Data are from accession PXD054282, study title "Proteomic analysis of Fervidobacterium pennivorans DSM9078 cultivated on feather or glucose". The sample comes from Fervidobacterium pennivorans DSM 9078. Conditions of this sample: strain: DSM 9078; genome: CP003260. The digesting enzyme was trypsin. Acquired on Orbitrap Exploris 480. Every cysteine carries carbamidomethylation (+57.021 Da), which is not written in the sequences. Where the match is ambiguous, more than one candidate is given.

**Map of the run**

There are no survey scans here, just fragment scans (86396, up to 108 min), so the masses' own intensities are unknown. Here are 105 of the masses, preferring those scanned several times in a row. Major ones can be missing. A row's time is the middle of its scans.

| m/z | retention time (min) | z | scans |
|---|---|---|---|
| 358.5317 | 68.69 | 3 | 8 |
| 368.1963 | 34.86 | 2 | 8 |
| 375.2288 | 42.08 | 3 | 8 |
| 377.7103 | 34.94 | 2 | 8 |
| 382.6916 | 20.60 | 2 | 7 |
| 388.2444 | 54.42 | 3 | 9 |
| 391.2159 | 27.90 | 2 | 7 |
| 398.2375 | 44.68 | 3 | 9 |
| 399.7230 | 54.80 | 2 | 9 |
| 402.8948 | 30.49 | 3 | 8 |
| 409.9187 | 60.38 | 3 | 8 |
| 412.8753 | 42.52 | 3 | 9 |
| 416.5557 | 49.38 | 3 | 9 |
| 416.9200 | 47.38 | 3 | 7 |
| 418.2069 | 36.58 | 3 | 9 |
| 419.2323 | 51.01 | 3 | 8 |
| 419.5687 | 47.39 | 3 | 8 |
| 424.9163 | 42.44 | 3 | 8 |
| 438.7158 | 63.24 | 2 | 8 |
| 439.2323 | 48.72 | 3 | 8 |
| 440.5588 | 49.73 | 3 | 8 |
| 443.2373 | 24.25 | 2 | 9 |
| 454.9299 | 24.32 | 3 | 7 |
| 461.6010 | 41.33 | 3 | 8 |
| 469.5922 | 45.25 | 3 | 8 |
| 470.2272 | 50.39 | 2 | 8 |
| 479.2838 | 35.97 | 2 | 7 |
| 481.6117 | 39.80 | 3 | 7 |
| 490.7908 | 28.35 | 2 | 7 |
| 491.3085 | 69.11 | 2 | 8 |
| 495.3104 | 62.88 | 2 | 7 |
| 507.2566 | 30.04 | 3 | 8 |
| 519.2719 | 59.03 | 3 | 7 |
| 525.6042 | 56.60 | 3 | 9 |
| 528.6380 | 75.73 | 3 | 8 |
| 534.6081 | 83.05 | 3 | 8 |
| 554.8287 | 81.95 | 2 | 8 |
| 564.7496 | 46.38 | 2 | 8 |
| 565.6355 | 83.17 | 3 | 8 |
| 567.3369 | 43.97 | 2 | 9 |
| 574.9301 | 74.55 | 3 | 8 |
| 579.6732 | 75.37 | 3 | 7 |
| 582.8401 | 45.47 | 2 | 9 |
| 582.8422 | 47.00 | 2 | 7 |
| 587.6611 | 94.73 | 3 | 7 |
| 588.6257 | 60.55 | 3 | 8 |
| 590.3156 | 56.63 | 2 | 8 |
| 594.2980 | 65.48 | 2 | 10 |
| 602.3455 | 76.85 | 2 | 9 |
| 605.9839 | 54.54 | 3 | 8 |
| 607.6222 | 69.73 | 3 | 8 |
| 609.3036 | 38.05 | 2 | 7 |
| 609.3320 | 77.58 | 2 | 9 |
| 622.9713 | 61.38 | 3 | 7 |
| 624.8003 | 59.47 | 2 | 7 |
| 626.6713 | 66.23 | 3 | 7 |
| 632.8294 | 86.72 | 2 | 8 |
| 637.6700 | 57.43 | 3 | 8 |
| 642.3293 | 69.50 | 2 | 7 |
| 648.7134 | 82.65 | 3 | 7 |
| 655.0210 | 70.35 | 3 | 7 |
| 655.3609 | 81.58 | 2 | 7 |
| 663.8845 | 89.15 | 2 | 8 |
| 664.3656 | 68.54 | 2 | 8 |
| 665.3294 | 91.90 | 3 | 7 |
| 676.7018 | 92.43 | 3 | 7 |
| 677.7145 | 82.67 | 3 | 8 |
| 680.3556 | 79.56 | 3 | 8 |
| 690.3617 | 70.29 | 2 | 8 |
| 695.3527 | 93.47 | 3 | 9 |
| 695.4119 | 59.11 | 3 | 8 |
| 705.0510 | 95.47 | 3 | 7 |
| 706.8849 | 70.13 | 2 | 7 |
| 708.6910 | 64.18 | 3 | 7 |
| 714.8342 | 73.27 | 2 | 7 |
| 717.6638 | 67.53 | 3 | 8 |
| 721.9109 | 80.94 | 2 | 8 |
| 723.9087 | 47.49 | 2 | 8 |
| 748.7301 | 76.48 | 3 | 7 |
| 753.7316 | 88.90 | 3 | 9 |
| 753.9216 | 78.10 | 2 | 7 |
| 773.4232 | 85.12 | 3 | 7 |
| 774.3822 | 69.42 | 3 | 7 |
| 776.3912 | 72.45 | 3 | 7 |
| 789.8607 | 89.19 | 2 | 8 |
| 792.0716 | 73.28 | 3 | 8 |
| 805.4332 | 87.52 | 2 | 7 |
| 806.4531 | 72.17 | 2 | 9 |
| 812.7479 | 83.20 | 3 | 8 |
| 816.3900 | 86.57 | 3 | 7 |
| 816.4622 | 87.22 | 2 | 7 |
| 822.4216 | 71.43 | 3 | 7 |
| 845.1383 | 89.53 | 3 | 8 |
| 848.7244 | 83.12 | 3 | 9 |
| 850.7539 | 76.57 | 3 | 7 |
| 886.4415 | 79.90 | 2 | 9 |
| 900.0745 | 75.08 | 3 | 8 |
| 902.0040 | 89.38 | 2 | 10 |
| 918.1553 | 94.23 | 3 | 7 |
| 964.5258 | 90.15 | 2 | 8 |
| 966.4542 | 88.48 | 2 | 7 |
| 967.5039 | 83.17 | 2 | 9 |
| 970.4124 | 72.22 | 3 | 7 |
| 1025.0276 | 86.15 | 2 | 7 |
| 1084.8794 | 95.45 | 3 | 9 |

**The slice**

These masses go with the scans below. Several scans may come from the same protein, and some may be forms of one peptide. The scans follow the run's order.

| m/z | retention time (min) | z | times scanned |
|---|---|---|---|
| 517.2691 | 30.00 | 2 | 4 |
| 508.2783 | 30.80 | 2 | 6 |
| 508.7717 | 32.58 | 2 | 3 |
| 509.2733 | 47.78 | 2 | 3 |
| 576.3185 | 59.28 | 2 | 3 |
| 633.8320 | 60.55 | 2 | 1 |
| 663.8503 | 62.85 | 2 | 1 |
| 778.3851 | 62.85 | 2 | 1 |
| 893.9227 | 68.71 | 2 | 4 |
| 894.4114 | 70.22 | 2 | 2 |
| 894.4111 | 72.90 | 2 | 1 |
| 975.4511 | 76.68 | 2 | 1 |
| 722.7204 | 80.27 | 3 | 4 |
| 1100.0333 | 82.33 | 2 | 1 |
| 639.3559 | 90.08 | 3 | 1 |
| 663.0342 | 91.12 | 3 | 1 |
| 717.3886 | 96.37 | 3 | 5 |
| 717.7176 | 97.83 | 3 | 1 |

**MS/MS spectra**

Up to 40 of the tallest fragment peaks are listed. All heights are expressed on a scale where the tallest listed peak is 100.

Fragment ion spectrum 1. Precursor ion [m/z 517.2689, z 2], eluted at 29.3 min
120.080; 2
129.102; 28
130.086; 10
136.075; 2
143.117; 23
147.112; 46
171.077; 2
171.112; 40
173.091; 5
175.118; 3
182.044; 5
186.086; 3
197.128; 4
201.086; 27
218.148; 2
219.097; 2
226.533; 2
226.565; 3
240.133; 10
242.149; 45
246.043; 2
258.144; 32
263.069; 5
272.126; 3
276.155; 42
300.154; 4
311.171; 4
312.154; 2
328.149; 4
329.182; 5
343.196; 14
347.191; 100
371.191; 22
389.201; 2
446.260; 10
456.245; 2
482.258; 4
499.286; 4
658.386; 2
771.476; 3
Best candidate: DM[+15.9949]IQQAIAK (confidence 0.90)
Protein: Elongation factor Ts (tsf, H9UB54)
Peak labels: {"y1": 147.112, "y1-H2O": 129.102, "y1-NH3": 130.086, "b2": 263.069, "y7": 771.476, "b3-CH4SO": 312.154, "y2": 218.148, "y6": 658.386}

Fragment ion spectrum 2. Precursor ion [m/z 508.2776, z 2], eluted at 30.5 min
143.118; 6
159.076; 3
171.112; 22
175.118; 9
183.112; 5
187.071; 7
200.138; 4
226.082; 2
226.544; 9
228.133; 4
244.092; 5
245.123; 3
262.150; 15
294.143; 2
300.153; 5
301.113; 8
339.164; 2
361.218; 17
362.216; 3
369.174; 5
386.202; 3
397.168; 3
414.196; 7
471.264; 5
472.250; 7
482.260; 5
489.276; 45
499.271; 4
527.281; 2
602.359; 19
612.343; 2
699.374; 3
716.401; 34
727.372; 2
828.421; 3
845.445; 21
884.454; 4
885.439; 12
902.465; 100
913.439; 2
Best candidate: IGENIQVSR (confidence 0.99)
Protein: Elongation factor Ts (tsf, H9UB54)
Peak labels: {"y8": 902.465, "y4": 489.276, "y6": 716.401, "b2": 171.112, "y7": 845.445, "y5": 602.359, "y3": 361.218, "y2": 262.150, "y8-NH3": 885.439, "y1": 175.118, "int GEN": 301.113, "b4": 414.196, "y4-NH3": 472.250, "int GE": 187.071, "a2": 143.118, "b3": 300.153, "int EN": 244.092, "y4-H2O": 471.264, "prec-H2O++": 499.271, "int NI": 228.133, "y8-H2O": 884.454, "int NI-CO": 200.138, "y6-NH3": 699.374, "a4": 386.202, "y7-NH3": 828.421, "y2-NH3": 245.123, "int GE-CO": 159.076, "b4-NH3": 397.168, "b5": 527.281, "int EN-H2O": 226.082}

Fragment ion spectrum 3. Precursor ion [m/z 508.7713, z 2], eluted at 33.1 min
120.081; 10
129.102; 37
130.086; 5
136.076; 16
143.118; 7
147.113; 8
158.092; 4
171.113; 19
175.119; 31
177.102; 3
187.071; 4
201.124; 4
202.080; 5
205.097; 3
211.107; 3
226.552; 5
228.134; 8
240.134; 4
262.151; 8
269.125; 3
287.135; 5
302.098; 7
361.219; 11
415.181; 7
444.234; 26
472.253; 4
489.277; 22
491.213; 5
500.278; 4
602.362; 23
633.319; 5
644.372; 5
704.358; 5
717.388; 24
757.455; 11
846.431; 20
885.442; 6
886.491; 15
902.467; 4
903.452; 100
Against scan 2, the neutral mass is about 0.99 Da heavier. The peaks in common include that scan's b2, y1, y2, y3, y4 and y5. Moved by the same mass: that scan's b4 to 415.181, y6 to 717.388, y7 to 846.431, y8 to 903.452.
Best candidate: IGEN[+0.9840]IQVSR (confidence 0.99)
Protein: Elongation factor Ts (tsf, H9UB54)
Peak labels: {"y8": 903.452, "y1": 175.119, "y6": 717.388, "y5": 602.362, "y4": 489.277, "y7": 846.431, "b2": 171.113, "y3": 361.219, "y2": 262.151, "int QV": 228.134, "a2": 143.118, "b4": 415.181, "int GEN[+0.9840]": 302.098, "y8-H2O": 885.442, "y1-NH3": 158.092, "y4-NH3": 472.253, "int GE": 187.071}

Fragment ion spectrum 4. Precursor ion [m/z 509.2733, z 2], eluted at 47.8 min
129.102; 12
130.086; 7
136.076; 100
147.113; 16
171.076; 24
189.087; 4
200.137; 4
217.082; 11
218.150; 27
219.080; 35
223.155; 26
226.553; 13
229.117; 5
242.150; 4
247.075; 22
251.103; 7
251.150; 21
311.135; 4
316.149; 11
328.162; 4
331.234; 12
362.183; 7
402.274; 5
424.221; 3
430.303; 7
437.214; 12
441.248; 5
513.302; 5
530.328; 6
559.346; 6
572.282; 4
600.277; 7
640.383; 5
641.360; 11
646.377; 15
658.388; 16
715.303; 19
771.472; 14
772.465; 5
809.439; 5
Against scan 1, this peptide measures about 15.99 Da lighter. Recurring here: that scan's y1, y2, y6 and y7. Moved by the same mass: that scan's b2 to 247.075.
Best candidate: DMIQQAIAK (confidence 0.99)
Protein: Elongation factor Ts (tsf, H9UB54)
Peak labels: {"a2": 219.080, "y2": 218.150, "b2": 247.075, "y1": 147.113, "y6": 658.388, "y7": 771.472, "y3": 331.234, "y1-H2O": 129.102, "y6-NH3": 641.360, "y1-NH3": 130.086, "y5": 530.328, "y5-NH3": 513.302, "int IQQA": 441.248, "y4": 402.274, "y2-H2O": 200.137, "int QQA": 328.162}
Probably co-isolated: HIEGYDYSEVIAK (3+), giving b2 251.150, y4 430.303, b4 437.214, y5 559.346, b5 600.277, y6 646.377, b6 715.303, y7 809.439

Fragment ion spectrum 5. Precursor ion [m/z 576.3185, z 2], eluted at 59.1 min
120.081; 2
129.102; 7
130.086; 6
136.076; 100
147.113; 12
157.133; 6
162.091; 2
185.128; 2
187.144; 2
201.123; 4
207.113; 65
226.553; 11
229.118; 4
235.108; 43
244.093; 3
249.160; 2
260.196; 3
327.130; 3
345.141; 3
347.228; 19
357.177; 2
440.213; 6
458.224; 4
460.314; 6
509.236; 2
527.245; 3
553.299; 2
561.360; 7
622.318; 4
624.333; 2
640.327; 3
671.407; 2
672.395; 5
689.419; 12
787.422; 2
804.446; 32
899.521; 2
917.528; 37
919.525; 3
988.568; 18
Best candidate: YALDQTISIK (confidence 0.99)
Protein: Elongation factor Ts (tsf, H9UB54)
Peak labels: {"imm(Y)": 136.076, "a2": 207.113, "b2": 235.108, "y8": 917.528, "y7": 804.446, "y3": 347.228, "y9": 988.568, "y1": 147.113, "y6": 689.419, "y5": 561.360, "y1-H2O": 129.102, "y4": 460.314, "y1-NH3": 130.086, "int AL-CO": 157.133, "y6-NH3": 672.395, "int LDQT": 458.224, "int IS": 201.123, "int LD": 229.118, "y2": 260.196, "int DQT": 345.141, "int DQ": 244.093, "int DQT-H2O": 327.130, "int LDQ": 357.177, "int AL": 185.128, "y7-NH3": 787.422, "y8-H2O": 899.521, "y6-H2O": 671.407}

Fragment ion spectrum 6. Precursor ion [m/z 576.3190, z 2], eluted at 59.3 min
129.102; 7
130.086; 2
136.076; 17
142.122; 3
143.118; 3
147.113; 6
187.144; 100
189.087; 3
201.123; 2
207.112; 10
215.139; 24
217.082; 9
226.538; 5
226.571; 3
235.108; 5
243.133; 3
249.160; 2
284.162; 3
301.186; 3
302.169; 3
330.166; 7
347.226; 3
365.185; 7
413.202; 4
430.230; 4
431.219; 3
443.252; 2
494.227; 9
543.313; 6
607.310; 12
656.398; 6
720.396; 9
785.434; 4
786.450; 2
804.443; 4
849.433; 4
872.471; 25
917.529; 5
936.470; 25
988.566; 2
The same precursor as scan 5 and at about the same time. Shared peaks include that scan's b2, y1, y3, y7, y8 and y9.
Best candidate: YALDQTISIK (confidence 0.99)
Protein: Elongation factor Ts (tsf, H9UB54)
Peak labels: {"imm(Y)": 136.076, "a2": 207.112, "y1-H2O": 129.102, "y1": 147.113, "y8": 917.529, "b2": 235.108, "y7": 804.443, "y3": 347.226, "y1-NH3": 130.086, "y9": 988.566}
Probably co-isolated: TLSEIIEM[+15.9949]AK (2+), giving b2 215.139, b3 302.169, y3 365.185, y4 494.227, y5 607.310, y6 720.396, y7 849.433, y8 936.470

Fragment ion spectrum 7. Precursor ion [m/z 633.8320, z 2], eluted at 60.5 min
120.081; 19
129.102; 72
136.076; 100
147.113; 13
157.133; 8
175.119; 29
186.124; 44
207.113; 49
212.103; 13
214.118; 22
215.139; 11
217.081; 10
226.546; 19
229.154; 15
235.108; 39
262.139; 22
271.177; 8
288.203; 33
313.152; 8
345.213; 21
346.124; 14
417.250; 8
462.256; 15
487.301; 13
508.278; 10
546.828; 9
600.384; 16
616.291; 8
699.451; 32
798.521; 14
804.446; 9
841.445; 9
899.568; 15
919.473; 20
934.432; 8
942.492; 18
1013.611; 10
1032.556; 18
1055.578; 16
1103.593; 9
Against scan 6, this peptide measures about 115.03 Da heavier. Recurring here: that scan's b2. Shifted by that mass: scan 6's y1 to 262.139 (y2 here), y3 to 462.256 (y4 here), y7 to 919.473 (y8 here), y8 to 1032.556 (y9 here), y9 to 1103.593 (y10 here).
Best candidate: YALDQTISIKD (confidence 0.99)
Protein: Elongation factor Ts (tsf, H9UB54)
Peak labels: {"imm(Y)": 136.076, "a2": 207.113, "b2": 235.108, "y2": 262.139, "y8": 919.473, "y9": 1032.556, "y4": 462.256, "y7": 804.446, "y10": 1103.593}

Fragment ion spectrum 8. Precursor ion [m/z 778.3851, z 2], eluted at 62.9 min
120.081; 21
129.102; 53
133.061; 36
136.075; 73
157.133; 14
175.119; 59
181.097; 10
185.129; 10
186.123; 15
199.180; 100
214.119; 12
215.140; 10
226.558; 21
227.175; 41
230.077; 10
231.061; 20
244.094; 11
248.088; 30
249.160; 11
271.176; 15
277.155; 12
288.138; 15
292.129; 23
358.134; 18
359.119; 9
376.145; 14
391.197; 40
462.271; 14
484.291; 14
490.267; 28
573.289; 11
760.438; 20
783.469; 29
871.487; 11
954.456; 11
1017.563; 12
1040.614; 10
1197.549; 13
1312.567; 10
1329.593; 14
Best candidate: IIEGKLESFYQDN (confidence 0.99)
Protein: Elongation factor Ts (tsf, H9UB54)
Peak labels: {"a2": 199.180, "imm(Y)": 136.075, "b2": 227.175, "y1": 133.061, "y2": 248.088, "int YQ": 292.129, "imm(F)": 120.081, "y2-NH3": 231.061, "y3-H2O": 358.134, "int GK": 186.123, "y3": 376.145, "y11": 1329.593, "b9": 1017.563, "int QD": 244.094, "y2-H2O": 230.077, "y11-NH3": 1312.567, "y3-NH3": 359.119}

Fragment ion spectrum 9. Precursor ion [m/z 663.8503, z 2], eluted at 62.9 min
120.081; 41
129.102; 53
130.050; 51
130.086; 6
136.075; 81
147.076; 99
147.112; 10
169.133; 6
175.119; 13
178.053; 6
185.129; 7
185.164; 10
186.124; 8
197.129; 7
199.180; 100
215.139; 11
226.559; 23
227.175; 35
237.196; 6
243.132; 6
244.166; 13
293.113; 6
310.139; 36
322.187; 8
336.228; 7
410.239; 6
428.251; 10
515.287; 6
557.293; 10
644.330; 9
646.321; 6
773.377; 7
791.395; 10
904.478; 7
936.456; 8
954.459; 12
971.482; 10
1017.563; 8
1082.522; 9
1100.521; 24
Relative to scan 8, this peptide measures about 229.07 Da lighter. Recurring here: that scan's b2 and b9. Shifted by that mass: scan 8's y3 to 147.076 (y1 here), y11 to 1100.521 (y9 here).
Best candidate: IIEGKLESFYQ (confidence 0.70) / another sequence or form (confidence 0.30)
Protein: Elongation factor Ts (tsf, H9UB54), if the peptide is right
Peak labels: {"a2": 199.180, "y1": 147.076, "imm(Y)": 136.075, "y1-NH3": 130.050, "imm(F)": 120.081, "y2": 310.139, "b2": 227.175, "y9": 1100.521, "y8-NH3": 954.459, "int IE-CO": 215.139, "y8": 971.482, "int IEGK": 428.251, "y9-H2O": 1082.522, "int GK": 186.124, "b9": 1017.563, "int IE": 243.132, "y2-NH3": 293.113}

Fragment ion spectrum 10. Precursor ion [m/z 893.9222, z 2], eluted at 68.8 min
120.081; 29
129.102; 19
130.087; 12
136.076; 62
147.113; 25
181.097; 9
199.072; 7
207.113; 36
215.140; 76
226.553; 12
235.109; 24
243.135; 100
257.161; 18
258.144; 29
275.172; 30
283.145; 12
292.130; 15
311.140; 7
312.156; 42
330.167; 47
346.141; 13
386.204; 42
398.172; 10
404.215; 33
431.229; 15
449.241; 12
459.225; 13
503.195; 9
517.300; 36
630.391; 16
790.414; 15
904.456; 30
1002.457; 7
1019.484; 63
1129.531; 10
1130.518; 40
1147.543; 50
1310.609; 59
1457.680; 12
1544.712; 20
Best candidate: LESFYQDNCLLEQK (confidence 0.99)
Protein: Elongation factor Ts (tsf, H9UB54)
Peak labels: {"b2": 243.135, "a2": 215.140, "y8": 1019.484, "imm(Y)": 136.076, "y10": 1310.609, "y9": 1147.543, "b3": 330.167, "b3-H2O": 312.156, "y3-H2O": 386.204, "y9-NH3": 1130.518, "int SF-CO": 207.113, "y4": 517.300, "y3": 404.215, "y7": 904.456, "y2": 275.172, "imm(F)": 120.081, "y2-NH3": 258.144, "y1": 147.113, "int SF": 235.109, "y12": 1544.712, "y1-H2O": 129.102, "y2-H2O": 257.161, "y6": 790.414, "int YQ": 292.130, "b4-H2O": 459.225, "y11": 1457.680, "y1-NH3": 130.087, "int FY-CO": 283.145, "int SFY": 398.172, "y9-H2O": 1129.531, "int DNCL": 503.195, "y8-NH3": 1002.457, "int FY": 311.140}

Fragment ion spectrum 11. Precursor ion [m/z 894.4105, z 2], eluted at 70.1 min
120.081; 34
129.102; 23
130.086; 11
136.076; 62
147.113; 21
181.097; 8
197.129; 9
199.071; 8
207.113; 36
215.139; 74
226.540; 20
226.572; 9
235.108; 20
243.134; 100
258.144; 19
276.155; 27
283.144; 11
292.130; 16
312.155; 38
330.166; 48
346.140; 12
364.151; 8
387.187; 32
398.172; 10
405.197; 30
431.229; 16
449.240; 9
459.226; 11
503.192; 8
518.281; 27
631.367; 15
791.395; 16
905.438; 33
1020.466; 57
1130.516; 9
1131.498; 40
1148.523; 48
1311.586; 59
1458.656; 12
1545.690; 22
Relative to scan 10, this peptide measures about 0.98 Da heavier. Recurring here: that scan's b2, b3 and y1. Moved by the same mass: that scan's y2 to 276.155, y3 to 405.197, y4 to 518.281, y6 to 791.395, y7 to 905.438.
Best candidate: LESFYQDNCLLEQ[+0.9840]K (confidence 0.99)
Protein: Elongation factor Ts (tsf, H9UB54)
Peak labels: {"b2": 243.134, "a2": 215.139, "imm(Y)": 136.076, "y10": 1311.586, "y8": 1020.466, "y9": 1148.523, "b3": 330.166, "y9-NH3": 1131.498, "b3-H2O": 312.155, "int SF-CO": 207.113, "imm(F)": 120.081, "y7": 905.438, "y3-H2O": 387.187, "y3": 405.197, "y4": 518.281, "y2": 276.155, "y1-H2O": 129.102, "y12": 1545.690, "y1": 147.113, "int SF": 235.108, "y2-H2O": 258.144, "y6": 791.395, "int YQ": 292.130, "y5": 631.367, "y11": 1458.656, "int ESF-H2O": 346.140, "y1-NH3": 130.086, "b4-H2O": 459.226, "int SFY": 398.172, "y9-H2O": 1130.516, "int DNCL": 503.192, "int ESF": 364.151}

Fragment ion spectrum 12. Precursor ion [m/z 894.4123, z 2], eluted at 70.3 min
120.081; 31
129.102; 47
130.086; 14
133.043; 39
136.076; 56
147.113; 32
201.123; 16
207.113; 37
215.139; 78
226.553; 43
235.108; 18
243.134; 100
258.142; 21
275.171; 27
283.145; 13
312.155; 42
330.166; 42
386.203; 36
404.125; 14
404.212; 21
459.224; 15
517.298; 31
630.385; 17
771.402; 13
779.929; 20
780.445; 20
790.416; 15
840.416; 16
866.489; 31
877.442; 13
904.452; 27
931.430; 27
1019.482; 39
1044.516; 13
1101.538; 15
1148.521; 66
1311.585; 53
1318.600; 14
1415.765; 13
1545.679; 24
Same precursor as scan 11 and at about the same time. A modification may sit on another residue here, which would move the fragments between the two sites. Recurring here: scan 11's b2, b3, y1, y9, y10 and y12.
Best candidate: LESFYQ[+0.9840]DNCLLEQK (confidence 0.99)
Protein: Elongation factor Ts (tsf, H9UB54)
Peak labels: {"b2": 243.134, "a2": 215.139, "y9": 1148.521, "imm(Y)": 136.076, "y10": 1311.585, "y1-H2O": 129.102, "b3-H2O": 312.155, "b3": 330.166, "y8": 1019.482, "imm(C(cam))": 133.043, "int SF-CO": 207.113, "y3-H2O": 386.203, "y1": 147.113, "imm(F)": 120.081, "y4": 517.298, "y2": 275.171, "y7": 904.452, "y12": 1545.679, "y3": 404.212, "y2-NH3": 258.142, "int SF": 235.108, "y5": 630.385, "y6": 790.416, "b4-H2O": 459.224, "y1-NH3": 130.086}

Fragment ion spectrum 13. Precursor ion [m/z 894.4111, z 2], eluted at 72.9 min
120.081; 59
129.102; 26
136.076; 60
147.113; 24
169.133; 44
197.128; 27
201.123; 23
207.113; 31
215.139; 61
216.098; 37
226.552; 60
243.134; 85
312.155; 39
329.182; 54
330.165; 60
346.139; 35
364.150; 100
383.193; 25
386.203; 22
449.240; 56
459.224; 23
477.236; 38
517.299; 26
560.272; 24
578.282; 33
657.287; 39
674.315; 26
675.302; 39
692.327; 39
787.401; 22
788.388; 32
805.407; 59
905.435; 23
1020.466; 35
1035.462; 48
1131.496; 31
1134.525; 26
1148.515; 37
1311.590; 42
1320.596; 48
Same precursor as scan 11, but 3 min later. A modification may sit on another residue here, which would move the fragments between the two sites. Recurring here: scan 11's b2, b3, y1, y7, y8, y9 and y10.
Best candidate: LESFYQDN[+0.9840]CLLEQK (confidence 0.95)
Protein: Elongation factor Ts (tsf, H9UB54)
Peak labels: {"int ESF": 364.150, "b2": 243.134, "a2": 215.139, "b3": 330.165, "imm(Y)": 136.076, "imm(F)": 120.081, "a4": 449.240, "y10": 1311.590, "b3-H2O": 312.155, "b4": 477.236, "y9": 1148.515, "y8": 1020.466, "int ESF-H2O": 346.139, "y9-NH3": 1131.496, "y1-H2O": 129.102, "y4": 517.299, "y1": 147.113, "y7": 905.435, "b4-H2O": 459.224, "y3-H2O": 386.203}

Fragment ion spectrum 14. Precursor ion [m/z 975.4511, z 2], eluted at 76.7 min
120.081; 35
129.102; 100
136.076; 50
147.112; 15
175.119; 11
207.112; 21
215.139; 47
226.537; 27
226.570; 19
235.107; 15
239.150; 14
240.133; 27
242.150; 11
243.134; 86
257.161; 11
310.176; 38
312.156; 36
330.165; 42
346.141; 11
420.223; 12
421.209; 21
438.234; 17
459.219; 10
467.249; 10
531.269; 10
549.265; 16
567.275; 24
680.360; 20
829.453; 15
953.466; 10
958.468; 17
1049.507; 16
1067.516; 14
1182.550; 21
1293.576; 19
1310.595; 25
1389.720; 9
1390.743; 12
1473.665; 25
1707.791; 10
Compared with scan 10, the neutral mass is about 163.06 Da heavier. The peaks in common include scan 10's b2 and b3. Moved by the same mass: scan 10's y1 to 310.176 (y2 here), y2 to 438.234 (y3 here), y3 to 567.275 (y4 here), y4 to 680.360 (y5 here), y6 to 953.466 (y7 here).
Best candidate: LESFYQDNCLLEQKY (confidence 0.99)
Protein: Elongation factor Ts (tsf, H9UB54)
Peak labels: {"b2": 243.134, "imm(Y)": 136.076, "a2": 215.139, "b3": 330.165, "y2": 310.176, "b3-H2O": 312.156, "imm(F)": 120.081, "y11": 1473.665, "y10": 1310.595, "y4": 567.275, "y3-NH3": 421.209, "y9": 1182.550, "int SF-CO": 207.112, "y5": 680.360, "y10-NH3": 1293.576, "y3": 438.234, "y4-H2O": 549.265, "y8-H2O": 1049.507, "int SF": 235.107, "y8": 1067.516, "y3-H2O": 420.223, "int QK": 257.161, "b4-H2O": 459.219, "y7": 953.466}

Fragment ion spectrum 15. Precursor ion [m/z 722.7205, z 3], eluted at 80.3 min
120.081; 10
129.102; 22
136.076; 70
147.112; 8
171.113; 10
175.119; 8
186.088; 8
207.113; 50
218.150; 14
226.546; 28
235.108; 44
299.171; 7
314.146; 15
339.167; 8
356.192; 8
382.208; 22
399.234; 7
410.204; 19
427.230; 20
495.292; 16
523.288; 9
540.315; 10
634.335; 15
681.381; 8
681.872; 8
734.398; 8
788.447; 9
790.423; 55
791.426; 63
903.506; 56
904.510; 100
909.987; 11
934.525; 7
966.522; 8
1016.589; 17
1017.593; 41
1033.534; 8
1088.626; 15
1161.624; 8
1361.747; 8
Relative to scan 7, the neutral mass is about 899.49 Da heavier. Shared peaks include that scan's b2. Moved by the same mass: scan 7's y2 to 1161.624 (y10 here), y4 to 1361.747 (y12 here).
Best candidate: YALDQTISIKDM[+15.9949]IQQAIAK (confidence 0.90)
Protein: Elongation factor Ts (tsf, H9UB54)
Peak labels: {"imm(Y)": 136.076, "a2": 207.113, "b2": 235.108, "y1-H2O": 129.102, "y2": 218.150, "y16++": 909.987, "y14++": 788.447, "y10": 1161.624, "y12": 1361.747, "y12++": 681.381, "y1": 147.112, "y17++": 966.522, "y9": 1033.534, "y17-CH4SO++": 934.525}
Probably co-isolated: LGANAILGVSMAVAR (2+), giving b2 171.113, y1 175.119, b4 356.192, b5 427.230, b6 540.315, y6 634.335, y8 790.423, y9 903.506, y10 1016.589

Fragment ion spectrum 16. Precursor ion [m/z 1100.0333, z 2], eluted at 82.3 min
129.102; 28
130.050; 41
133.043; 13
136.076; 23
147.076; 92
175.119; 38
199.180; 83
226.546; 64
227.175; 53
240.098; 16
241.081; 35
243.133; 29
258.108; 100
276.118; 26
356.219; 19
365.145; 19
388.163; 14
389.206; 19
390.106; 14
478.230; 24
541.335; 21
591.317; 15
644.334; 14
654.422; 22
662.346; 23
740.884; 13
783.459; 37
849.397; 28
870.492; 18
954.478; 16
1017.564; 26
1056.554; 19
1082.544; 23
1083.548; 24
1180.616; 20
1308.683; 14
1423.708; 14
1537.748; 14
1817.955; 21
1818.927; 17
Best candidate: IIEGKLESFYQDNCLLEQ (confidence 0.99)
Protein: Elongation factor Ts (tsf, H9UB54)
Peak labels: {"y2-H2O": 258.108, "y1": 147.076, "a2": 199.180, "b2": 227.175, "y1-NH3": 130.050, "b7": 783.459, "int IE": 243.133, "b14++": 849.397, "y2": 276.118, "b9": 1017.564, "imm(Y)": 136.076, "b6": 654.422, "b5": 541.335, "b10": 1180.616, "b3": 356.219, "y3": 389.206, "b8": 870.492, "b12": 1423.708, "int DNC": 390.106, "int NCL": 388.163, "b13": 1537.748, "b11": 1308.683, "imm(C(cam))": 133.043}

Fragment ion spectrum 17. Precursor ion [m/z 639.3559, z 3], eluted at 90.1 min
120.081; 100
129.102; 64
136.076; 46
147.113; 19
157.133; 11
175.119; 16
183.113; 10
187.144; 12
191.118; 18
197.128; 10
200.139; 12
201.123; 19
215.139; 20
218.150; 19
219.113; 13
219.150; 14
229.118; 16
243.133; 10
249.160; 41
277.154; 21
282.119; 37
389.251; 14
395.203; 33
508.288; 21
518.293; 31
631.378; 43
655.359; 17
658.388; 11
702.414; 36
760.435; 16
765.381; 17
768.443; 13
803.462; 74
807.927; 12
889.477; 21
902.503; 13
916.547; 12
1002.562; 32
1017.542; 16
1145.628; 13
Compared with scan 4, this peptide measures about 898.51 Da heavier. The peaks in common include that scan's y1, y2 and y6.
Best candidate: LDQTISIKDMIQQAIAK (confidence 0.90)
Protein: Elongation factor Ts (tsf, H9UB54)
Peak labels: {"y1-H2O": 129.102, "y1": 147.113, "y2": 218.150, "a2": 201.123, "y9": 1017.542, "b2": 229.118, "y10": 1145.628, "y2-H2O": 200.139, "y6": 658.388}

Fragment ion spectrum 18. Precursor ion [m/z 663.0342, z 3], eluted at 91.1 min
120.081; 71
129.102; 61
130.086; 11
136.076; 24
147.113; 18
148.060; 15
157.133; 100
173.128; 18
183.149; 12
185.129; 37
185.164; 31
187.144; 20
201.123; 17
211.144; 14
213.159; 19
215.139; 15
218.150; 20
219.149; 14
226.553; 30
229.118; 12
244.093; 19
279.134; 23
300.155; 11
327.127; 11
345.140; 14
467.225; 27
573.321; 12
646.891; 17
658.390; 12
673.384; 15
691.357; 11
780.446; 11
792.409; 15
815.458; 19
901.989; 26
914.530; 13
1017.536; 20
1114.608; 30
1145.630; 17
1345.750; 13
Against scan 17, this peptide measures about 71.03 Da heavier. Recurring here: that scan's y1, y2, y6, y9 and y10. Shifted by that mass: scan 17's b2 to 300.155 (b3 here).
Best candidate: ALDQTISIKDMIQQAIAK (confidence 0.99)
Protein: Elongation factor Ts (tsf, H9UB54)
Peak labels: {"a2": 157.133, "y1-H2O": 129.102, "b2": 185.129, "y16++": 901.989, "y2": 218.150, "y9": 1017.536, "y1": 147.113, "y10": 1145.630, "y2-NH3": 201.123, "y12++": 673.384, "int DQT": 345.140, "y12": 1345.750, "y6": 658.390, "y10++": 573.321, "y1-NH3": 130.086, "int DQT-H2O": 327.127, "y14++": 780.446, "b3": 300.155}

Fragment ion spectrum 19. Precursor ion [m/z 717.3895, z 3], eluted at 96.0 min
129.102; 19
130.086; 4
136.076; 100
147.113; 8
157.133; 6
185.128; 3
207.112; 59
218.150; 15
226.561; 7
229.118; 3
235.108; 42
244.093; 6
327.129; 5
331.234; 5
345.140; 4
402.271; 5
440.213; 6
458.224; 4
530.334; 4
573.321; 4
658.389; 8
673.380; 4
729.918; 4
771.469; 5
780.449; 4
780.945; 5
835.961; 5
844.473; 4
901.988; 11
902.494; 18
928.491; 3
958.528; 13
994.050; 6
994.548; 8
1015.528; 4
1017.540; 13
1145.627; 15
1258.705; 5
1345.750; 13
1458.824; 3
Relative to scan 15, this peptide measures about 15.99 Da lighter. Shared peaks include that scan's b2, y1 and y2. Moved by the same mass, divided by the ion's charge: scan 15's y9 to 1017.540, y10 to 1145.627, y12 to 1345.750, y12++ to 673.380, y14++ to 780.449.
Best candidate: YALDQTISIKDMIQQAIAK (confidence 0.99)
Protein: Elongation factor Ts (tsf, H9UB54)
Peak labels: {"imm(Y)": 136.076, "a2": 207.112, "b2": 235.108, "y1-H2O": 129.102, "y16++ isotope": 902.494, "y2": 218.150, "y10": 1145.627, "y9": 1017.540, "y12": 1345.750, "y17++": 958.528, "y16++": 901.988, "y18++ isotope": 994.548, "y1": 147.113, "y6": 658.389, "y18++": 994.050, "int DQ": 244.093, "int AL-CO": 157.133, "y3": 331.234, "y4": 402.271, "y15-NH3++": 835.961, "int DQT-H2O": 327.129, "y7": 771.469, "y14++ isotope": 780.945, "int LDQT": 458.224, "y15++": 844.473, "y14++": 780.449, "int DQT": 345.140, "y12++": 673.380, "y10++": 573.321, "y13++": 729.918, "y5": 530.334, "y1-NH3": 130.086, "int AL": 185.128, "y13": 1458.824, "int LD": 229.118}

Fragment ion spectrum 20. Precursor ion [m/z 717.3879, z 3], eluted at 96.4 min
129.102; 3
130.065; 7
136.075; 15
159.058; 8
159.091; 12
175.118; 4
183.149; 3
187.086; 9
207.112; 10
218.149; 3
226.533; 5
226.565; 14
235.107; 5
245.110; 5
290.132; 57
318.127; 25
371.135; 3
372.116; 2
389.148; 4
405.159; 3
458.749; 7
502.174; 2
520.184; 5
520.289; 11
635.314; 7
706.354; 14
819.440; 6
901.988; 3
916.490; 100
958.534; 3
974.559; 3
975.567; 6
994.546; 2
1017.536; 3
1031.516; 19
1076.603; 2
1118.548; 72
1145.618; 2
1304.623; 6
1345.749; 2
The same precursor as scan 19 and at about the same time. Shared peaks include that scan's b2, y2, y9, y12, y16++ and y17++.
Best candidate: YALDQTISIKDMIQQAIAK (confidence 0.90)
Protein: Elongation factor Ts (tsf, H9UB54)
Peak labels: {"imm(Y)": 136.075, "a2": 207.112, "b2": 235.107, "y1-H2O": 129.102, "y17++": 958.534, "y2": 218.149, "y9": 1017.536, "y16++": 901.988, "y12": 1345.749}
Probably co-isolated: MWSDPIADMLTR (2+), giving y1 175.118, b2 318.127, b3 405.159, b4 520.184, y4 520.289, y5 635.314, y6 706.354, y7 819.440, y8 916.490, y9 1031.516, y10 1118.548, y11 1304.623

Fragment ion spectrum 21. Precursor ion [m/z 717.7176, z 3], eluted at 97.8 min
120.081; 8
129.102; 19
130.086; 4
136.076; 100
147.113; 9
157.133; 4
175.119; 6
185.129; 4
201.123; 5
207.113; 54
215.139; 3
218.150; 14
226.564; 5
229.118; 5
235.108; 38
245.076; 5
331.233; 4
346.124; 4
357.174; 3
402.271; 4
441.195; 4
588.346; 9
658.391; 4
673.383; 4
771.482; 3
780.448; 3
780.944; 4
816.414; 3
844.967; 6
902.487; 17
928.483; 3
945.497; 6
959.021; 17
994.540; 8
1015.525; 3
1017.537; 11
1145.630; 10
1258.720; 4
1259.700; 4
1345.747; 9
Compared with scan 19, the neutral mass is about 0.98 Da heavier. The peaks in common include that scan's y4, y6, y7, y9, y10, y12, y12++ and y14++. Moved by the same mass, divided by the ion's charge: that scan's y15++ to 844.967, y16++ to 902.487, y17++ to 959.021, y18++ to 994.540.
Best candidate: YALDQ[+0.9840]TISIKDMIQQAIAK (confidence 0.95)
Protein: Elongation factor Ts (tsf, H9UB54)
Peak labels: {"imm(Y)": 136.076, "a2": 207.113, "b2": 235.108, "y1-H2O": 129.102, "y17++": 959.021, "y16++": 902.487, "y2": 218.150, "y9": 1017.537, "y10": 1145.630, "y1": 147.113, "y12": 1345.747, "y18++": 994.540, "y15++": 844.967, "int LD": 229.118, "int DQ[+0.9840]": 245.076, "y2-NH3": 201.123, "int AL-CO": 157.133, "y4": 402.271, "y3": 331.233, "int AL": 185.129, "y12++": 673.383, "y6": 658.391, "y14++ isotope": 780.944, "y1-NH3": 130.086, "y11": 1258.720, "int DQ[+0.9840]T": 346.124, "int TI": 215.139, "y7": 771.482, "y14++": 780.448}

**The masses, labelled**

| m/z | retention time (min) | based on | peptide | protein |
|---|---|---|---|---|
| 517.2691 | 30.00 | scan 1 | DM[+15.9949]IQQAIAK | tsf |
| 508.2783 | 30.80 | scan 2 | IGENIQVSR | tsf |
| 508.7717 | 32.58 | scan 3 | IGEN[+0.9840]IQVSR | tsf |
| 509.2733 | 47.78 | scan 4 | DMIQQAIAK | tsf |
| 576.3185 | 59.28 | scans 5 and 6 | YALDQTISIK | tsf |
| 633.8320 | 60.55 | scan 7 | YALDQTISIKD | tsf |
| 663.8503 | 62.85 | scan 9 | IIEGKLESFYQ (uncertain) | tsf, if the peptide is right |
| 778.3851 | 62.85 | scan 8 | IIEGKLESFYQDN | tsf |
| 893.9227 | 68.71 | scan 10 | LESFYQDNCLLEQK | tsf |
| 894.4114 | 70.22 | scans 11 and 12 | LESFYQDNCLLEQ[+0.9840]K | tsf |
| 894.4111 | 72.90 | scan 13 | LESFYQDN[+0.9840]CLLEQK | tsf |
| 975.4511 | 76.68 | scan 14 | LESFYQDNCLLEQKY | tsf |
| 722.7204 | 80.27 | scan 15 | YALDQTISIKDM[+15.9949]IQQAIAK | tsf |
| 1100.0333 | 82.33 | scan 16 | IIEGKLESFYQDNCLLEQ | tsf |
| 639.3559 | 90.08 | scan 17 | LDQTISIKDMIQQAIAK | tsf |
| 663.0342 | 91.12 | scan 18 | ALDQTISIKDMIQQAIAK | tsf |
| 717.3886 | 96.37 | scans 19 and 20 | YALDQTISIKDMIQQAIAK | tsf |
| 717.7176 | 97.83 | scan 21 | YALDQ[+0.9840]TISIKDMIQQAIAK | tsf |

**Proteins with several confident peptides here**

- Scans 1, 2, 3, 4, 5, 6, 7, 8, 10, 11, 12, 13, 14, 15, 16, 17, 18, 19, 20 and 21: 11 peptides of Elongation factor Ts (tsf, H9UB54). These scans cover residues 143-189 of its 197 residues. Scan 9 may belong here too.